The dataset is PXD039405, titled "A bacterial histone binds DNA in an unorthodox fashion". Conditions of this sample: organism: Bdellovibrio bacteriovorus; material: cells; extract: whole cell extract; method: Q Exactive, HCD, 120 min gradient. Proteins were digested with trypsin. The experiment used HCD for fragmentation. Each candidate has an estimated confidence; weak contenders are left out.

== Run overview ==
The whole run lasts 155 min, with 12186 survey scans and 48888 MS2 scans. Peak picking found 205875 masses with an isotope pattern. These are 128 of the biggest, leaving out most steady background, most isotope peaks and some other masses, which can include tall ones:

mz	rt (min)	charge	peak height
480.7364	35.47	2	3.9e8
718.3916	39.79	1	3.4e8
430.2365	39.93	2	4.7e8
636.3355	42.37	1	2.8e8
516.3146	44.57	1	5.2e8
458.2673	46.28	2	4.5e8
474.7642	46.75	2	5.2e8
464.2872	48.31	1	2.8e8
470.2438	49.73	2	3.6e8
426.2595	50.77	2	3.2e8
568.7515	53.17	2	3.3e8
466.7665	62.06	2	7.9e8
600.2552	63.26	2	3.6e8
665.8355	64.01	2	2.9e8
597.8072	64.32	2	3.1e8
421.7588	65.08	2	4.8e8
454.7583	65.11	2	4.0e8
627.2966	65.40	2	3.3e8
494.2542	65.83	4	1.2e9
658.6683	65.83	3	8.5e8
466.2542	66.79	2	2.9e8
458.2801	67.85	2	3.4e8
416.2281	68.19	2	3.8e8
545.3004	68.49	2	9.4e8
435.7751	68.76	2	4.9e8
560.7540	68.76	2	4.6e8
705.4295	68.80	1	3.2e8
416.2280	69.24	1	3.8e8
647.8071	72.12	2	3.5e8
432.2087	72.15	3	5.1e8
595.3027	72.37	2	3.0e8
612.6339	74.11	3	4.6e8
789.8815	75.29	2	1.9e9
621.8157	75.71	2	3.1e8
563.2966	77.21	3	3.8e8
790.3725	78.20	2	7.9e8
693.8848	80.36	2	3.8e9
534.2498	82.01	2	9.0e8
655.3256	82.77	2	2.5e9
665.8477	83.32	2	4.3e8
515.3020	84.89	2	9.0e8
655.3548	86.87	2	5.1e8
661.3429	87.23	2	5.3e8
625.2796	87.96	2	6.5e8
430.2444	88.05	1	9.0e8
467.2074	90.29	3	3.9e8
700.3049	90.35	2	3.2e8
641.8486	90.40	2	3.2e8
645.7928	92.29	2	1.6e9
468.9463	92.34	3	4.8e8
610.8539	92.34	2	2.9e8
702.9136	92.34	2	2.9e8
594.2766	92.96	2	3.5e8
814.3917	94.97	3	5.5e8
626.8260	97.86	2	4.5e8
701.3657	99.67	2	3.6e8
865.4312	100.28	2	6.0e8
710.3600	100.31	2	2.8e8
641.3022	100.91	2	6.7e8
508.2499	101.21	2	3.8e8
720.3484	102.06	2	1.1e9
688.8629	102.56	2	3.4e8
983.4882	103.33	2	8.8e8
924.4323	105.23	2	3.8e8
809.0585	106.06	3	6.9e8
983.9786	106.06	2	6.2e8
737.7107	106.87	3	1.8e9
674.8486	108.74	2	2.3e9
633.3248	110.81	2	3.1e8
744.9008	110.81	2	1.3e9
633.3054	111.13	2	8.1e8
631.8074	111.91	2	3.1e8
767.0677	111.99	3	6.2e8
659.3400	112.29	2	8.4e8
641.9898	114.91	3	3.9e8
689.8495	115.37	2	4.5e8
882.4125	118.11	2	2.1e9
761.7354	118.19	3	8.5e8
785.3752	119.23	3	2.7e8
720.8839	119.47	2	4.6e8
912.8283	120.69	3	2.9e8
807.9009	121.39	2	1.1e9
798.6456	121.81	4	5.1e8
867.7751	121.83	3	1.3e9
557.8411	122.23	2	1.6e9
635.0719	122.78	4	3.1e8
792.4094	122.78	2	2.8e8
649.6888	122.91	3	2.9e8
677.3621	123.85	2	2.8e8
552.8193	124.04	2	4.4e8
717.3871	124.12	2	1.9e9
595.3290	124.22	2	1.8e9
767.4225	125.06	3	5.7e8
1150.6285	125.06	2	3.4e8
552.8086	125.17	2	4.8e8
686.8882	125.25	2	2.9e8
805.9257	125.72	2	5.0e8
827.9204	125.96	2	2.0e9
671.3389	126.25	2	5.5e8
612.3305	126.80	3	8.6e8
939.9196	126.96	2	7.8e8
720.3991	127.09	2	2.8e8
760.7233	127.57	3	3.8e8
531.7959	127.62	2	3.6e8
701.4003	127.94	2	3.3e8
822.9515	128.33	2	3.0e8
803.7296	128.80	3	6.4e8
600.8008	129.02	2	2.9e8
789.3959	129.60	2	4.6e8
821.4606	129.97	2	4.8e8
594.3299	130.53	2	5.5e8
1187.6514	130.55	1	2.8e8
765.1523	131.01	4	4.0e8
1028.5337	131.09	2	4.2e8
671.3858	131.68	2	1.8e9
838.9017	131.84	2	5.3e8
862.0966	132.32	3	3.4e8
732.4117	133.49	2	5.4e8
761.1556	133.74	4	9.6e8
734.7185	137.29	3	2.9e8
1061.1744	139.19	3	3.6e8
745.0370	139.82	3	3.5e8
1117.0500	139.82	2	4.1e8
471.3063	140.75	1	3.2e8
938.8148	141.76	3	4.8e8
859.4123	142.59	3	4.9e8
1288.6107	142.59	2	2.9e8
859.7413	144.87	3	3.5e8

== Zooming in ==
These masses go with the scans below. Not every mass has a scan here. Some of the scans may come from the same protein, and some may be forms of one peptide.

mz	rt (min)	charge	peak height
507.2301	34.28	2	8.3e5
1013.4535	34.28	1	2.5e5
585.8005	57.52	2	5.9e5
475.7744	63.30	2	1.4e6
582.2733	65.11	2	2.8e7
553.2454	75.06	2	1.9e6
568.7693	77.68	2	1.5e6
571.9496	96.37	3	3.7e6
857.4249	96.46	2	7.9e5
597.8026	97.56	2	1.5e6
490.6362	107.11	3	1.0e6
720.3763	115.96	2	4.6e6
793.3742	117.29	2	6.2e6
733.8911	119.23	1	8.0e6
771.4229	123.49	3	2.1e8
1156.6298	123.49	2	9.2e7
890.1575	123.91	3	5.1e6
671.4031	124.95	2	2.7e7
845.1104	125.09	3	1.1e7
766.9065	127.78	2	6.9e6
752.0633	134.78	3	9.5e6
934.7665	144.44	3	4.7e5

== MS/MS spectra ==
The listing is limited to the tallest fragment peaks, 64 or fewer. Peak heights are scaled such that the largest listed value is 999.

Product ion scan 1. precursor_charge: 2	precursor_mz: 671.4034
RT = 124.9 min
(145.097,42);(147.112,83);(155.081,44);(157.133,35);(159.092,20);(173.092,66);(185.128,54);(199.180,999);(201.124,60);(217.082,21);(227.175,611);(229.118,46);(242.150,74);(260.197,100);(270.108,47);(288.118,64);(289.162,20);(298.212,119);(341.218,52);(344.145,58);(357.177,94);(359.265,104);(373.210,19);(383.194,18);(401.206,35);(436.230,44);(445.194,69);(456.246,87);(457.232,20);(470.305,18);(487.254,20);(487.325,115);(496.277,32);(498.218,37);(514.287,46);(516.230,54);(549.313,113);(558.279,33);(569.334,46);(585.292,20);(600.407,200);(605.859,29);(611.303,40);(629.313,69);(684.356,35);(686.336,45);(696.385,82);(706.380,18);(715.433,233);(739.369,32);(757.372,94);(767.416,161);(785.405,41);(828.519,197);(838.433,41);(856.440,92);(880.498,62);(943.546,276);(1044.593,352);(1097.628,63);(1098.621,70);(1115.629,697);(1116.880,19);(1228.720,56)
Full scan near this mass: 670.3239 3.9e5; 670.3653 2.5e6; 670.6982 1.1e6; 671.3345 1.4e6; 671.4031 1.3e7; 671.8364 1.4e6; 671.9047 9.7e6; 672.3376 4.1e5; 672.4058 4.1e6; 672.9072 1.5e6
Fragment ions: y1 at 147.112 | y2 at 260.197 | y3 at 359.265 | y4 at 487.325 | y5 at 600.407 | y6 at 715.433 | y7 at 828.519 | y8 at 943.546 | y9 at 1044.593 | y10 at 1115.629 | y11 at 1228.720 | b2 at 227.175 | b3 at 298.212 | b5 at 514.287 | y10-18 at 1097.628 | y10-18^2 at 549.313 | y11-18^2 at 605.859 | b5-18 at 496.277 | a2 at 199.180 | internal-AT-28 at 145.097 | internal-AT-18 at 155.081 | internal-LA-28 at 157.133 | internal-AT at 173.092 | internal-LA at 185.128 | internal-DI-28 at 201.124 | internal-TD at 217.082 | internal-DI at 229.118 | internal-LQ at 242.150 | internal-ATD-18 at 270.108 | internal-ATD at 288.118 | internal-LQV at 341.218 | internal-DID at 344.145 | internal-DLQ at 357.177 | internal-LATD at 401.206 | internal-TDID at 445.194 | internal-DLQV at 456.246 | internal-DIDL at 457.232
Call: LLATDIDLQVLK, probability 0.99
Protein: protein-glutamate O-methyltransferase (cheR, Q6MHS2)

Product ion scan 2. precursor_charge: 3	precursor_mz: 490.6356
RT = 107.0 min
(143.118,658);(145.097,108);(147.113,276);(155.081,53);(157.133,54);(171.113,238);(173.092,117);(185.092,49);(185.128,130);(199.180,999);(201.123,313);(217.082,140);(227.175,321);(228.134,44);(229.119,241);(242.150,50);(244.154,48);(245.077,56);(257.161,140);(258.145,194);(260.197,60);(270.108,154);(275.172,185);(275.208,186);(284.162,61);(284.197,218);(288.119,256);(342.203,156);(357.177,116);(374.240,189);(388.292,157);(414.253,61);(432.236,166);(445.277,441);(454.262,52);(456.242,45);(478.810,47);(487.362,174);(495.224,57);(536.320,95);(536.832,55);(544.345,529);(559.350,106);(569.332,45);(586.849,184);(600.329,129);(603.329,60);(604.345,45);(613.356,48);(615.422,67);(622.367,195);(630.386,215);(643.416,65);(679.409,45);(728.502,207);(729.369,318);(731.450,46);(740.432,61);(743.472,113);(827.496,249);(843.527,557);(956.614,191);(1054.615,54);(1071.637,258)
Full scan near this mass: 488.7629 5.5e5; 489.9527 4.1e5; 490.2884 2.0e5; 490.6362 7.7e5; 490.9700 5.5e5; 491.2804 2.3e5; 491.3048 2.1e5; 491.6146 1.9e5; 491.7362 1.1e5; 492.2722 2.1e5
Relative to scan 1, the neutral mass is about 128.09 Da heavier. Recurring here: that scan's b2 and y1. Moved by the same mass: that scan's y2 to 388.292 (y3 here), y3 to 487.362 (y4 here), y4 to 615.422 (y5 here), y5 to 728.502 (y6 here), y6 to 843.527 (y7 here).
Fragment ions: y1 at 147.113 | y2 at 275.208 | y3 at 388.292 | y4 at 487.362 | y5 at 615.422 | y6 at 728.502 | y7 at 843.527 | y8 at 956.614 | y8^2 at 478.810 | y9 at 1071.637 | y9^2 at 536.320 | y10^2 at 586.849 | y11^2 at 622.367 | b2 at 227.175 | y9-17 at 1054.615 | y11-18^2 at 613.356 | a2 at 199.180 | internal-ATD-18 at 270.108 | internal-ATD at 288.119 | internal-IDL at 342.203 | internal-DLQ at 357.177 | internal-DLQV at 456.242
Call: LLATDIDLQVLKK, probability 0.99
Protein: protein-glutamate O-methyltransferase (cheR, Q6MHS2)
Probably mixed in: GIILDEPSVVAVQK (3+), giving b2 at 171.113 | y2 at 275.172 | b3 at 284.197 | y3 at 374.240 | y4 at 445.277 | y5 at 544.345 | y6 at 643.416 | y8 at 827.496

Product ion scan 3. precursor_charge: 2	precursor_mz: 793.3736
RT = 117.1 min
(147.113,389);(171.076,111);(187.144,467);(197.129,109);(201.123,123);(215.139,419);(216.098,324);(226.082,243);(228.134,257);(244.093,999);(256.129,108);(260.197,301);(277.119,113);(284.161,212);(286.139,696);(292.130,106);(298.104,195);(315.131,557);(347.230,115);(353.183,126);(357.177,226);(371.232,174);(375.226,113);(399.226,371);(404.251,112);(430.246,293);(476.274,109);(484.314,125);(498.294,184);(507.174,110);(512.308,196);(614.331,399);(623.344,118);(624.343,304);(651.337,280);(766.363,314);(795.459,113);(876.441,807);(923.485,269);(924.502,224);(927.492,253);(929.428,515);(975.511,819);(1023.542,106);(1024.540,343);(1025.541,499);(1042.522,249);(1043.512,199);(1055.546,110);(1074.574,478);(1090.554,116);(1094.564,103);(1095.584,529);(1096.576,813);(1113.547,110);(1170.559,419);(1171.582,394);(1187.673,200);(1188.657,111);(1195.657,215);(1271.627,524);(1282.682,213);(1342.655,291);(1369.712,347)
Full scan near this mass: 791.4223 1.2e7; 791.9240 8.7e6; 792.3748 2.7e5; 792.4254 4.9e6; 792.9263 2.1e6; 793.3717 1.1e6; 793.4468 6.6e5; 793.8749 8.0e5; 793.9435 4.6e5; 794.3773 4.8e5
Fragment ions: y1 at 147.113 | y2 at 260.197 | y3 at 375.226 | y5 at 651.337 | y6 at 766.363 | y7 at 929.428 | y8 at 1042.522 | y9 at 1113.547 | y10 at 1170.559 | y11 at 1271.627 | y12 at 1342.655 | b2 at 244.093 | b3 at 315.131 | b2-18 at 226.082 | b3-17 at 298.104 | a2 at 216.098 | internal-DFED at 507.174
Call: NEATGALYDFEDIK, probability 0.99
Protein: protein-glutamate O-methyltransferase (cheR, Q6MHS2)
Probably mixed in: LGDLLVVGVNSDASVK (2+), giving b3 at 286.139 | b4 at 399.226 | y4 at 404.251 | b5 at 512.308 | y9 at 876.441 | y10 at 975.511 | y12 at 1187.673

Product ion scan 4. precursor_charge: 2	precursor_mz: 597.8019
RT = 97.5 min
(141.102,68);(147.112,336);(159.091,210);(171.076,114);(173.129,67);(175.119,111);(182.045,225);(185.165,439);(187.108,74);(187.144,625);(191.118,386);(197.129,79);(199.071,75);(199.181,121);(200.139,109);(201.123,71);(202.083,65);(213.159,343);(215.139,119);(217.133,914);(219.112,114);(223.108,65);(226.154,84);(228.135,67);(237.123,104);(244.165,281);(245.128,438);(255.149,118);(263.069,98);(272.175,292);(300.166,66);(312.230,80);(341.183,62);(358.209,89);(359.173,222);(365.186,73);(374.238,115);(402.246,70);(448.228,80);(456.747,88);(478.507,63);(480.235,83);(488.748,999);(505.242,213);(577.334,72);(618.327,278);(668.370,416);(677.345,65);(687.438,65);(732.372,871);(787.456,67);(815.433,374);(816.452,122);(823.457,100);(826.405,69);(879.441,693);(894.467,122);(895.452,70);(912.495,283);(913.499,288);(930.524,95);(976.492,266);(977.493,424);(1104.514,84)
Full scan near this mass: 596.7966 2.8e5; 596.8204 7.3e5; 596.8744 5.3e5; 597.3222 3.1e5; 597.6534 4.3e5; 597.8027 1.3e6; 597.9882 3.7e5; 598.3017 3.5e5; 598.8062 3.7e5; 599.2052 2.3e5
Fragment ions: y1 at 147.112 | y2 at 244.165 | y3 at 358.209 | y4 at 505.242 | y5 at 618.327 | y6 at 732.372 | y7 at 879.441 | y8 at 976.492 | y8^2 at 488.748 | b2 at 219.112 | y2-18 at 226.154 | y3-17 at 341.183 | y6-64 at 668.370 | y8-64 at 912.495 | y8-64^2 at 456.747 | y8-17^2 at 480.235 | a2 at 191.118 | internal-PFN at 359.173 | y8-64 13C at 913.499
Call: FAPFNLM[Oxidation]NPK, probability 0.99
Protein: protein-glutamate O-methyltransferase (cheR, Q6MHS2)

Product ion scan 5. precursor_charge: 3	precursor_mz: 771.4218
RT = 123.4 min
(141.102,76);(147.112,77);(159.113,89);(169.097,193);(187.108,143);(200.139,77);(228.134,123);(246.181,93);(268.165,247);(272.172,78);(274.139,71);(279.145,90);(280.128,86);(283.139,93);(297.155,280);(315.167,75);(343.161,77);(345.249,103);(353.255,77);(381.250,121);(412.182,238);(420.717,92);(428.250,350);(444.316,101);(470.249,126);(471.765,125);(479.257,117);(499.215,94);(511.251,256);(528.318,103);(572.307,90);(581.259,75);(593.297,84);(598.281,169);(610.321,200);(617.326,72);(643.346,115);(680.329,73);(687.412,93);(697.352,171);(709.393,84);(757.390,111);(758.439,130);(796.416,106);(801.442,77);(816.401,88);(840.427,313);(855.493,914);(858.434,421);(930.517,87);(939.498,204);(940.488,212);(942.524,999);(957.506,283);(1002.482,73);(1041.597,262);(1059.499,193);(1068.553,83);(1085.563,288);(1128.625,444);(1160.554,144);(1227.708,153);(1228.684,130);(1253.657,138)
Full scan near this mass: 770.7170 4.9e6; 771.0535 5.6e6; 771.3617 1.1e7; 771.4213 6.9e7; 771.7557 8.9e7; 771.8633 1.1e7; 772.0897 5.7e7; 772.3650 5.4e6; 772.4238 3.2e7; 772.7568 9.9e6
Fragment ions: y1 at 147.112 | y2 at 246.181 | y3 at 345.249 | y4 at 444.316 | y7 at 758.439 | y8 at 855.493 | y8^2 at 428.250 | y9 at 942.524 | y9^2 at 471.765 | y10 at 1041.597 | y11 at 1128.625 | b2 at 169.097 | b3 at 268.165 | b4 at 381.250 | b5 at 528.318 | b6 at 643.346 | b7 at 757.390 | b8 at 858.434 | b9 at 957.506 | b10 at 1085.563 | b8-18 at 840.427 | b9-18 at 939.498 | b12-18 at 1253.657 | a2 at 141.102 | a4 at 353.255 | internal-VS-28 at 159.113 | internal-VS at 187.108 | internal-VQ-28 at 200.139 | internal-VQ at 228.134 | internal-SVS at 274.139 | internal-PAN at 283.139 | internal-NTV-18 at 297.155 | internal-NTV at 315.167 | internal-NEV at 343.161 | internal-PANE at 412.182 | internal-PANEV at 511.251 | internal-PVIFD at 572.307 | internal-PANEVV at 610.321
Call: APVIFDNTVQVSVSPANEVVVK, probability 0.99
Protein: Large ribosomal subunit protein uL6 (rplF, Q6MJ27)

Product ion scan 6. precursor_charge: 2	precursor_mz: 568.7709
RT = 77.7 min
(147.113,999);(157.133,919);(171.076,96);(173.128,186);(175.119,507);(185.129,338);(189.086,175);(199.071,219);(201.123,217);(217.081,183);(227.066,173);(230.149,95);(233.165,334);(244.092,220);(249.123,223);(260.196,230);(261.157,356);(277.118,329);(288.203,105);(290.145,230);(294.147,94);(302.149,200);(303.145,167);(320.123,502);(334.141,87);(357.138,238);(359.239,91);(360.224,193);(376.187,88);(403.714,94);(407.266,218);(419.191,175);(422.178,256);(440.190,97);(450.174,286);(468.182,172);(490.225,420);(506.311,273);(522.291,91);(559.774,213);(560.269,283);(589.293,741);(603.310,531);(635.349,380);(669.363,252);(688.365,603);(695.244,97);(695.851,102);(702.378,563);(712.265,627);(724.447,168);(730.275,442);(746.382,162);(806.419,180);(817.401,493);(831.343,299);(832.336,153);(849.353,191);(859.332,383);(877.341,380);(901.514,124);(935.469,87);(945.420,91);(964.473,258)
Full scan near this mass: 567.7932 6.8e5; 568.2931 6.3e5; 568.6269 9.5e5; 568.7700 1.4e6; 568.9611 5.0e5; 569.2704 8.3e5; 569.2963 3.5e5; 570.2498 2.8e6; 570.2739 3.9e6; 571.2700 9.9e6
Fragment ions: y1 at 147.113 | y2 at 260.196 | y3 at 407.266 | y4 at 522.291 | y5 at 669.363 | y6 at 806.419 | y6^2 at 403.714 | b2 at 217.081 | b4 at 468.182 | b6 at 730.275 | b7 at 877.341 | b2-18 at 199.071 | b4-18 at 450.174 | b6-18 at 712.265 | b7-18 at 859.332 | a2 at 189.086 | a4 at 440.190 | a7 at 849.353 | internal-DFL at 376.187
Call: ESNHFDFLK, probability 0.99
Protein: protein-glutamate O-methyltransferase (cheR, Q6MHS2)

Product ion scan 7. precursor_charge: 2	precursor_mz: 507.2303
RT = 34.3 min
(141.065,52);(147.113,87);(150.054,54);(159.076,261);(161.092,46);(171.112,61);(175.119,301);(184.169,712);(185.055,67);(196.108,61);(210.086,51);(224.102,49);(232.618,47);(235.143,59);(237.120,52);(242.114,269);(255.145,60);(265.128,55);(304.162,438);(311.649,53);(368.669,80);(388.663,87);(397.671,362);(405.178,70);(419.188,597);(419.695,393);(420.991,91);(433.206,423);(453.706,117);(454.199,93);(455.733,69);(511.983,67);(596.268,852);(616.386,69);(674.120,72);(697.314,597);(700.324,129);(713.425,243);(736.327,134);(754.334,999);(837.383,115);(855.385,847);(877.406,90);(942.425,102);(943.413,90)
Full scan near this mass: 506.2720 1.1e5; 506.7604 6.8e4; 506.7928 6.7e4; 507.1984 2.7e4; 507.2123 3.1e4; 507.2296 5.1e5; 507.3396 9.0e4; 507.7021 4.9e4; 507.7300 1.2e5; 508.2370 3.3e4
Fragment ions: y1 at 175.119 | y2 at 304.162 | y3 at 433.206 | y4 at 596.268 | y5 at 697.314 | y6 at 754.334 | y7 at 855.385 | y8 at 942.425 | b2 at 159.076 | y6-18 at 736.327 | y6-18^2 at 368.669 | y7-18 at 837.383 | y7-18^2 at 419.188 | b2-18 at 141.065 | b3-18 at 242.114
Call: ASTGTYEER, probability 0.99
Protein: protein-glutamate O-methyltransferase (cheR, Q6MHS2)

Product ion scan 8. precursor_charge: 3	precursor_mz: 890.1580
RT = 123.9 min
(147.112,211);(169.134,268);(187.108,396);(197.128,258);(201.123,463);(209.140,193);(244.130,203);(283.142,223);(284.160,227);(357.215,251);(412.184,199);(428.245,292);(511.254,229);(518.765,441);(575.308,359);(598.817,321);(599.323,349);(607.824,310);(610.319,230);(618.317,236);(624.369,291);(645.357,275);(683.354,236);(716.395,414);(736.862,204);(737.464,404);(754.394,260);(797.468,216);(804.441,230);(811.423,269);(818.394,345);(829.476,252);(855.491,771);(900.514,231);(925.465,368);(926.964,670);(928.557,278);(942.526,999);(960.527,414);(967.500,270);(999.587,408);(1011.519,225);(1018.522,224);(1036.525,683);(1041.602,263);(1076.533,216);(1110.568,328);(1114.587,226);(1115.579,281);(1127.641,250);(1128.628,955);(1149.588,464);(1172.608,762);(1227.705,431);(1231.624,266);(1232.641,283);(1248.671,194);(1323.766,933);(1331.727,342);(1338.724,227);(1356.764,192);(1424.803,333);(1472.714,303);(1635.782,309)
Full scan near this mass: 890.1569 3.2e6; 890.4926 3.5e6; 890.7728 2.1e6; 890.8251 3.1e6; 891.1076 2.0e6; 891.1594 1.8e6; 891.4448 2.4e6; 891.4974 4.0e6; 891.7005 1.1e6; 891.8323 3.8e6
Fragment ions: y1 at 147.112 | y8 at 855.491 | y9 at 942.526 | y10 at 1041.602 | y11 at 1128.628 | y12 at 1227.705 | b3 at 357.215 | b4 at 428.245 | b6 at 624.369 | b7 at 737.464 | b11^2 at 607.824 | y13-17 at 1338.724 | b11-18^2 at 598.817 | b11-17^2 at 599.323 | internal-PAN at 283.142 | internal-VSP at 284.160 | internal-PANE at 412.184 | internal-PANEV at 511.254 | internal-PANEVV at 610.319
Call: IGK[Carboxymethyl]APVIFDNTVQVSVSPANEVVVK, probability 0.40
Protein: Large ribosomal subunit protein uL6 (rplF, Q6MJ27), if the peptide is right

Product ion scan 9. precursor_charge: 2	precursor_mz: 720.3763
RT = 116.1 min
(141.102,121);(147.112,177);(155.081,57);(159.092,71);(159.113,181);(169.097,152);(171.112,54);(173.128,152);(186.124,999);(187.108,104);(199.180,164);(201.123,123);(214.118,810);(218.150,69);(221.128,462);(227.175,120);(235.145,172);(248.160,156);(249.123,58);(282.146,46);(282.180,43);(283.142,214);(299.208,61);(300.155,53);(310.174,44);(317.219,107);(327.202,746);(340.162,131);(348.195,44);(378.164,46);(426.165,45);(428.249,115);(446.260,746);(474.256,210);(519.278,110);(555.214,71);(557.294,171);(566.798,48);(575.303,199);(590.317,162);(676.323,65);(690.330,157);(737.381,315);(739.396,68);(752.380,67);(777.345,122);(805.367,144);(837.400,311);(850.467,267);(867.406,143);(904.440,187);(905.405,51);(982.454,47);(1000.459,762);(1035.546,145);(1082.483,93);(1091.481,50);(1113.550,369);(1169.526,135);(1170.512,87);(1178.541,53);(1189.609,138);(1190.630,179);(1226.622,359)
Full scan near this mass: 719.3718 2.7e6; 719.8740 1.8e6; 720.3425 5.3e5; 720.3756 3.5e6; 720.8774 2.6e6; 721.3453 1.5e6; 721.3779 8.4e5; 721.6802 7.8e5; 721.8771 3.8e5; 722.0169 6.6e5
Fragment ions: y1 at 147.112 | y2 at 248.160 | y4 at 446.260 | y5 at 575.303 | y6 at 690.330 | y7 at 837.400 | y8 at 1000.459 | y9 at 1113.550 | y10 at 1226.622 | b2 at 214.118 | b3 at 327.202 | y4-18 at 428.249 | y5-18 at 557.294 | y8-18 at 982.454 | b3-17 at 310.174 | a2 at 186.124 | a3 at 299.208 | internal-LI-28 at 199.180 | internal-LI at 227.175 | internal-PTT-18 at 282.146 | internal-PTT at 300.155 | internal-YFD at 426.165
Call: NVLIYFDEPTTK, probability 0.99
Protein: protein-glutamate O-methyltransferase (cheR, Q6MHS2)

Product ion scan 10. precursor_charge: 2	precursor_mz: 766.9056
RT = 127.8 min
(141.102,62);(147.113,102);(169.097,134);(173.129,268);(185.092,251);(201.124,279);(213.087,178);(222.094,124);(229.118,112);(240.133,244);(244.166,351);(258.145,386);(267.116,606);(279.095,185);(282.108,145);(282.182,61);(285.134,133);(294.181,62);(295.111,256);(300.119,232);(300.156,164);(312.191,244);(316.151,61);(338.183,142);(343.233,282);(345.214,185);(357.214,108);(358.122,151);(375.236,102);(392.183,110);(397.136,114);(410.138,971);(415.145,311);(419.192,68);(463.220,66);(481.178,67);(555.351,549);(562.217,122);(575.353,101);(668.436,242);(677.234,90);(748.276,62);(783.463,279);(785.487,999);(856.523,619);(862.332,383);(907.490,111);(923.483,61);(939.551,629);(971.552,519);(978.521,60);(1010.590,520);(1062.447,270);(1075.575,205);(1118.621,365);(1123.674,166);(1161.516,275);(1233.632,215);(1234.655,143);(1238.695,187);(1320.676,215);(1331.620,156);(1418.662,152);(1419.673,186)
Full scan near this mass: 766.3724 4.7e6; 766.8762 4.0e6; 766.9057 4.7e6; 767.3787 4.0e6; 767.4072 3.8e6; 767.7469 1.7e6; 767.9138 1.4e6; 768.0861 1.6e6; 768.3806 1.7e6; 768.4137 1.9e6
Fragment ions: y1 at 147.113 | y2 at 244.166 | y3 at 345.214 | y5 at 555.351 | y6 at 668.436 | y7 at 783.463 | y9 at 939.551 | y10 at 1010.590 | y11 at 1123.674 | y12 at 1238.695 | b2 at 295.111 | b3 at 410.138 | a2 at 267.116 | internal-PLT-18 at 294.181 | internal-DLA at 300.156 | internal-PLT at 312.191 | internal-YDL at 392.183 | internal-YDLA at 463.220
Call: MYDLAGVDLPLTPK, probability 0.99
Protein: protein-glutamate O-methyltransferase (cheR, Q6MHS2)

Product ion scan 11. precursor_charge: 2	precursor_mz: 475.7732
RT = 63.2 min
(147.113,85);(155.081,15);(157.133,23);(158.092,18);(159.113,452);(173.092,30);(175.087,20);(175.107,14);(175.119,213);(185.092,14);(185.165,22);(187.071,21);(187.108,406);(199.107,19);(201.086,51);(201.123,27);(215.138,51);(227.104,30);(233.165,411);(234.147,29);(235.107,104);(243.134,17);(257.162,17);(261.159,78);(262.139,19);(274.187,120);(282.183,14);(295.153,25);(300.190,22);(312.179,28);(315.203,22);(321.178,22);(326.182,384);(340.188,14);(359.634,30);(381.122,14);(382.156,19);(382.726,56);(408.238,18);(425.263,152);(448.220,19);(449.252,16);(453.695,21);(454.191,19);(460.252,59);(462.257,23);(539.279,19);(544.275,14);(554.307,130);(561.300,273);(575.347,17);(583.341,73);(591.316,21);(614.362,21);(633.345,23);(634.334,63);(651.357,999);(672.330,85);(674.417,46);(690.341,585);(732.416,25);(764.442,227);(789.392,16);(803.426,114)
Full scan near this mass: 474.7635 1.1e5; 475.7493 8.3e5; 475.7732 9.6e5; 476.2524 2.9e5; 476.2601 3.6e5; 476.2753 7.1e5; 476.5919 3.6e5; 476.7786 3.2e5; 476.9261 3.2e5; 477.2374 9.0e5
Fragment ions: y1 at 175.119 | y2 at 312.179 | y3 at 425.263 | y4 at 554.307 | y5 at 651.357 | y5^2 at 326.182 | y6 at 764.442 | y6^2 at 382.726 | b2 at 187.108 | b3 at 300.190 | y1-17 at 158.092 | y2-17 at 295.153 | y3-17 at 408.238 | y5-18 at 633.345 | y5-17 at 634.334 | b3-18 at 282.183 | a2 at 159.113 | internal-PE-28 at 199.107 | internal-EL-28 at 215.138 | internal-PE at 227.104 | internal-EL at 243.134 | internal-LPE at 340.188
Call: SVLPELHR, probability 0.99
Protein: protein-glutamate O-methyltransferase (cheR, Q6MHS2)

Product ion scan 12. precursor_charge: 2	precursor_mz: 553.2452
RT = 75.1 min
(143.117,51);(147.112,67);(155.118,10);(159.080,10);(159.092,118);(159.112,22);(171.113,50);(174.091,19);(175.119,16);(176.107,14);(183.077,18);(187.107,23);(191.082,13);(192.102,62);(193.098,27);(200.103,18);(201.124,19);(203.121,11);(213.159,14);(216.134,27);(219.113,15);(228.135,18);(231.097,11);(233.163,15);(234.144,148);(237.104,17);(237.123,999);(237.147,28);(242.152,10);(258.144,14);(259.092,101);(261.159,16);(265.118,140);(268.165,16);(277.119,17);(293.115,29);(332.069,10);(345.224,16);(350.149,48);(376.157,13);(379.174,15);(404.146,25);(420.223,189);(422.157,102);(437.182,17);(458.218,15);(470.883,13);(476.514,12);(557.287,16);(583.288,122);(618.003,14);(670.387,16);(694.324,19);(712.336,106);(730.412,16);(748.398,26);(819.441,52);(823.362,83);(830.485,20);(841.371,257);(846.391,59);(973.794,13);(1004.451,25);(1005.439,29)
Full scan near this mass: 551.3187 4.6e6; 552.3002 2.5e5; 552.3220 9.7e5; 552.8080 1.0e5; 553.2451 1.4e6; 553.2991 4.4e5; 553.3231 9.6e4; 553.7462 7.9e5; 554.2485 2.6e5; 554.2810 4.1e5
Fragment ions: y1 at 147.112 | y2 at 234.144 | y3 at 420.223 | y4 at 583.288 | y5 at 712.336 | y6 at 841.371 | b2 at 265.118 | y2-18 at 216.134 | y5-18 at 694.324 | y6-18 at 823.362 | a2 at 237.123 | internal-EE-28 at 231.097 | internal-EE at 259.092 | internal-YE at 293.115 | internal-YW at 350.149 | internal-YEE-18 at 404.146 | internal-YEE at 422.157 | internal-YWS at 437.182 | W immonium at 159.092
Call: TYEEYWSK, probability 0.99
Protein: protein-glutamate O-methyltransferase (cheR, Q6MHS2)

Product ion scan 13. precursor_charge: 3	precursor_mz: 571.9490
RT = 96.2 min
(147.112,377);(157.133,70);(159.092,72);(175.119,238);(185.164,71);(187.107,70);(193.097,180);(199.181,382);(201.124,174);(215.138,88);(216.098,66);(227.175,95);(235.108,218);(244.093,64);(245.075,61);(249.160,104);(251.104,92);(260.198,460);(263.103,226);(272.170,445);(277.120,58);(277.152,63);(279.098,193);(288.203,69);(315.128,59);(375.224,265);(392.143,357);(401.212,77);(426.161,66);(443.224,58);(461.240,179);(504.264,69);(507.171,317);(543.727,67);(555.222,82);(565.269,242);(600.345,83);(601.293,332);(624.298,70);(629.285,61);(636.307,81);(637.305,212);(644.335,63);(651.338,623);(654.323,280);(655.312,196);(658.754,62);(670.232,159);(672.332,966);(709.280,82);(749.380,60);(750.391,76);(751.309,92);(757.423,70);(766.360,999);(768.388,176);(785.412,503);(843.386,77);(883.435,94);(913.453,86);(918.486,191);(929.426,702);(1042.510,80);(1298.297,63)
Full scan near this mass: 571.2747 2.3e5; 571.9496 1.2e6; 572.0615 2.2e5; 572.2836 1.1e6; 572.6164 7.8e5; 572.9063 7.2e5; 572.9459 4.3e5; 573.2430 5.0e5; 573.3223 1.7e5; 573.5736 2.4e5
Compared with scan 3, this peptide measures about 128.09 Da heavier. Shared peaks include scan 3's y1, y2, y3, y5, y6, y7 and y8. Shifted by that mass: that scan's b3 to 443.224 (b4 here).
Fragment ions: y1 at 147.112 | y2 at 260.198 | y3 at 375.224 | y4 at 504.264 | y5 at 651.338 | y6 at 766.360 | y7 at 929.426 | y8 at 1042.510 | y11^2 at 636.307 | b4 at 443.224 | b6 at 601.293 | b7 at 672.332 | b8 at 785.412 | b7-18 at 654.323 | b7-17 at 655.312 | b8-17 at 768.388 | a7 at 644.335 | a8 at 757.423 | internal-NE-28 at 216.098 | internal-DF-28 at 235.108 | internal-NE at 244.093 | internal-ED at 245.075 | internal-LY-28 at 249.160 | internal-YD-28 at 251.104 | internal-DF at 263.103 | internal-FE at 277.120 | internal-LY at 277.152 | internal-YD at 279.098 | internal-NEA at 315.128 | internal-DFE at 392.143 | internal-DFED at 507.171
Call: KNEATGALYDFEDIK, probability 0.99
Protein: protein-glutamate O-methyltransferase (cheR, Q6MHS2)

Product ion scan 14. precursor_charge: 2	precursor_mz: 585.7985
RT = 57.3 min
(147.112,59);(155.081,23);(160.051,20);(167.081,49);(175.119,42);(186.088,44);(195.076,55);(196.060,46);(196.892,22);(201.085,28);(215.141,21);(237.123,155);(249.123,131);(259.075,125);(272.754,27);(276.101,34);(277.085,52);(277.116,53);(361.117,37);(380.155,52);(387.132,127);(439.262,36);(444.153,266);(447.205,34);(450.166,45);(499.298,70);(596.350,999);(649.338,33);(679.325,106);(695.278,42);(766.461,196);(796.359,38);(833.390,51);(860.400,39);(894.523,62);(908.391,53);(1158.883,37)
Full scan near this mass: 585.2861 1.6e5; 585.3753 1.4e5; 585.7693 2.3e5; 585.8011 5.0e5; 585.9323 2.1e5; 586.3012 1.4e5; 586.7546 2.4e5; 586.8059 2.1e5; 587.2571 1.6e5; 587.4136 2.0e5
Fragment ions: y1 at 175.119 | y4 at 499.298 | y5 at 596.350 | y7 at 766.461 | y8 at 894.523 | b2 at 277.085 | b2-18 at 259.075 | b3-18 at 387.132 | b4-18 at 444.153 | internal-QG at 186.088 | internal-M[Oxidation]Q at 276.101
Call: EM[Oxidation]QGLPPVQR, probability 0.99
Protein: protein-glutamate O-methyltransferase (cheR, Q6MHS2)

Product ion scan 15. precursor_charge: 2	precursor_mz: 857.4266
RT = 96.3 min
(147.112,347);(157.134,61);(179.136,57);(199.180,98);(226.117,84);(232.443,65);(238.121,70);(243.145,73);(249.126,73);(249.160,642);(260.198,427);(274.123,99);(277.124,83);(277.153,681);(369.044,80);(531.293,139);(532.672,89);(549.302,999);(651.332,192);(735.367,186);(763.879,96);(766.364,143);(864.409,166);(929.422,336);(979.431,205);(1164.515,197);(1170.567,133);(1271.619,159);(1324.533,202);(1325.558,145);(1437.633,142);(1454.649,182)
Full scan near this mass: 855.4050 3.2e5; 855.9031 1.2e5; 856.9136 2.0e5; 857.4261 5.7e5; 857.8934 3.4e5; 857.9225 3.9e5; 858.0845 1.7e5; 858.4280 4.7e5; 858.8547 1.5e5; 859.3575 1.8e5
Same neutral mass as scan 13, in a different charge state and at about the same time. Shared peaks include scan 13's y1, y2, y5, y6 and y7.
Fragment ions: y1 at 147.112 | y2 at 260.198 | y5 at 651.332 | y6 at 766.364 | y7 at 929.422 | y10 at 1170.567 | y11 at 1271.619 | b2 at 243.145 | b13 at 1454.649 | b2-17 at 226.117 | b13-17 at 1437.633
Call: KNEATGALYDFEDIK, probability 0.90
Protein: protein-glutamate O-methyltransferase (cheR, Q6MHS2)
Probably mixed in: YIIC[Carbamidomethyl]NADEGEPGTFK (2+), giving b2 at 277.153 | y5 at 549.302 | y7 at 735.367 | y8 at 864.409 | y11 at 1164.515

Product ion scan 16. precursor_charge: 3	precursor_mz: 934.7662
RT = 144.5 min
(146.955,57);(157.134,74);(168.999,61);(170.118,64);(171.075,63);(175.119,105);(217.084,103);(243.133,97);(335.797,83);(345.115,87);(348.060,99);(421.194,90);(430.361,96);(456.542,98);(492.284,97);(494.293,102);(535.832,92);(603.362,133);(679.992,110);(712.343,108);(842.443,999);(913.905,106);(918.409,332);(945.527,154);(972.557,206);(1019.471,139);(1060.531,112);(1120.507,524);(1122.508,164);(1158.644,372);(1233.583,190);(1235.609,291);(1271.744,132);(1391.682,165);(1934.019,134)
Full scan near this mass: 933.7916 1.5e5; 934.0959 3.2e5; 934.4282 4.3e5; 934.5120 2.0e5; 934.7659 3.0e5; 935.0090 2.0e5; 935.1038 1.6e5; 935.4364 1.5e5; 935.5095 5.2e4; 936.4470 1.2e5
Fragment ions: y1 at 175.119 | y7 at 918.409 | y8 at 1019.471 | y9 at 1120.507 | y10 at 1233.583 | y12 at 1391.682 | b2 at 243.133
Call: LESGGNEM[Oxidation]VSEFISALTTNMTSFYR via the M+2 peak, probability 0.85
Protein: protein-glutamate O-methyltransferase (cheR, Q6MHS2)

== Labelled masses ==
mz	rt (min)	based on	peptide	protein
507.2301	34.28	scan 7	ASTGTYEER	cheR
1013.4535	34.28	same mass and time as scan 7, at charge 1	ASTGTYEER	cheR
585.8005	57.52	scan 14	EM[Oxidation]QGLPPVQR	cheR
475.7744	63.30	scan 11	SVLPELHR	cheR
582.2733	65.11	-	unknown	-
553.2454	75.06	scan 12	TYEEYWSK	cheR
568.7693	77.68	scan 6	ESNHFDFLK	cheR
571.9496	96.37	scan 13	KNEATGALYDFEDIK	cheR
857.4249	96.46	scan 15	KNEATGALYDFEDIK	cheR
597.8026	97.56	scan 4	FAPFNLM[Oxidation]NPK	cheR
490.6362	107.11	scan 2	LLATDIDLQVLKK	cheR
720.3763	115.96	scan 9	NVLIYFDEPTTK	cheR
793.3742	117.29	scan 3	NEATGALYDFEDIK	cheR
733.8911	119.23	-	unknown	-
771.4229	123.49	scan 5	APVIFDNTVQVSVSPANEVVVK	rplF
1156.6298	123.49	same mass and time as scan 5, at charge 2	APVIFDNTVQVSVSPANEVVVK	rplF
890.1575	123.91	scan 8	IGK[Carboxymethyl]APVIFDNTVQVSVSPANEVVVK (only a guess)	rplF, if the peptide is right
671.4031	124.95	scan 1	LLATDIDLQVLK	cheR
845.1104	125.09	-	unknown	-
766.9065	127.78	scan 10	MYDLAGVDLPLTPK	cheR
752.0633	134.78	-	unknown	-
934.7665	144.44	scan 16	LESGGNEM[Oxidation]VSEFISALTTNMTSFYR via the M+2 peak	cheR

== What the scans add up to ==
- Scans 1, 2, 3, 4, 6, 7, 9, 10, 11, 12, 13, 14, 15 and 16: 13 peptides of protein-glutamate O-methyltransferase (cheR, Q6MHS2). These scans cover residues 6-20, 33-46, 66-115, 155-186, 213-222 and 236-247 of its 289 residues.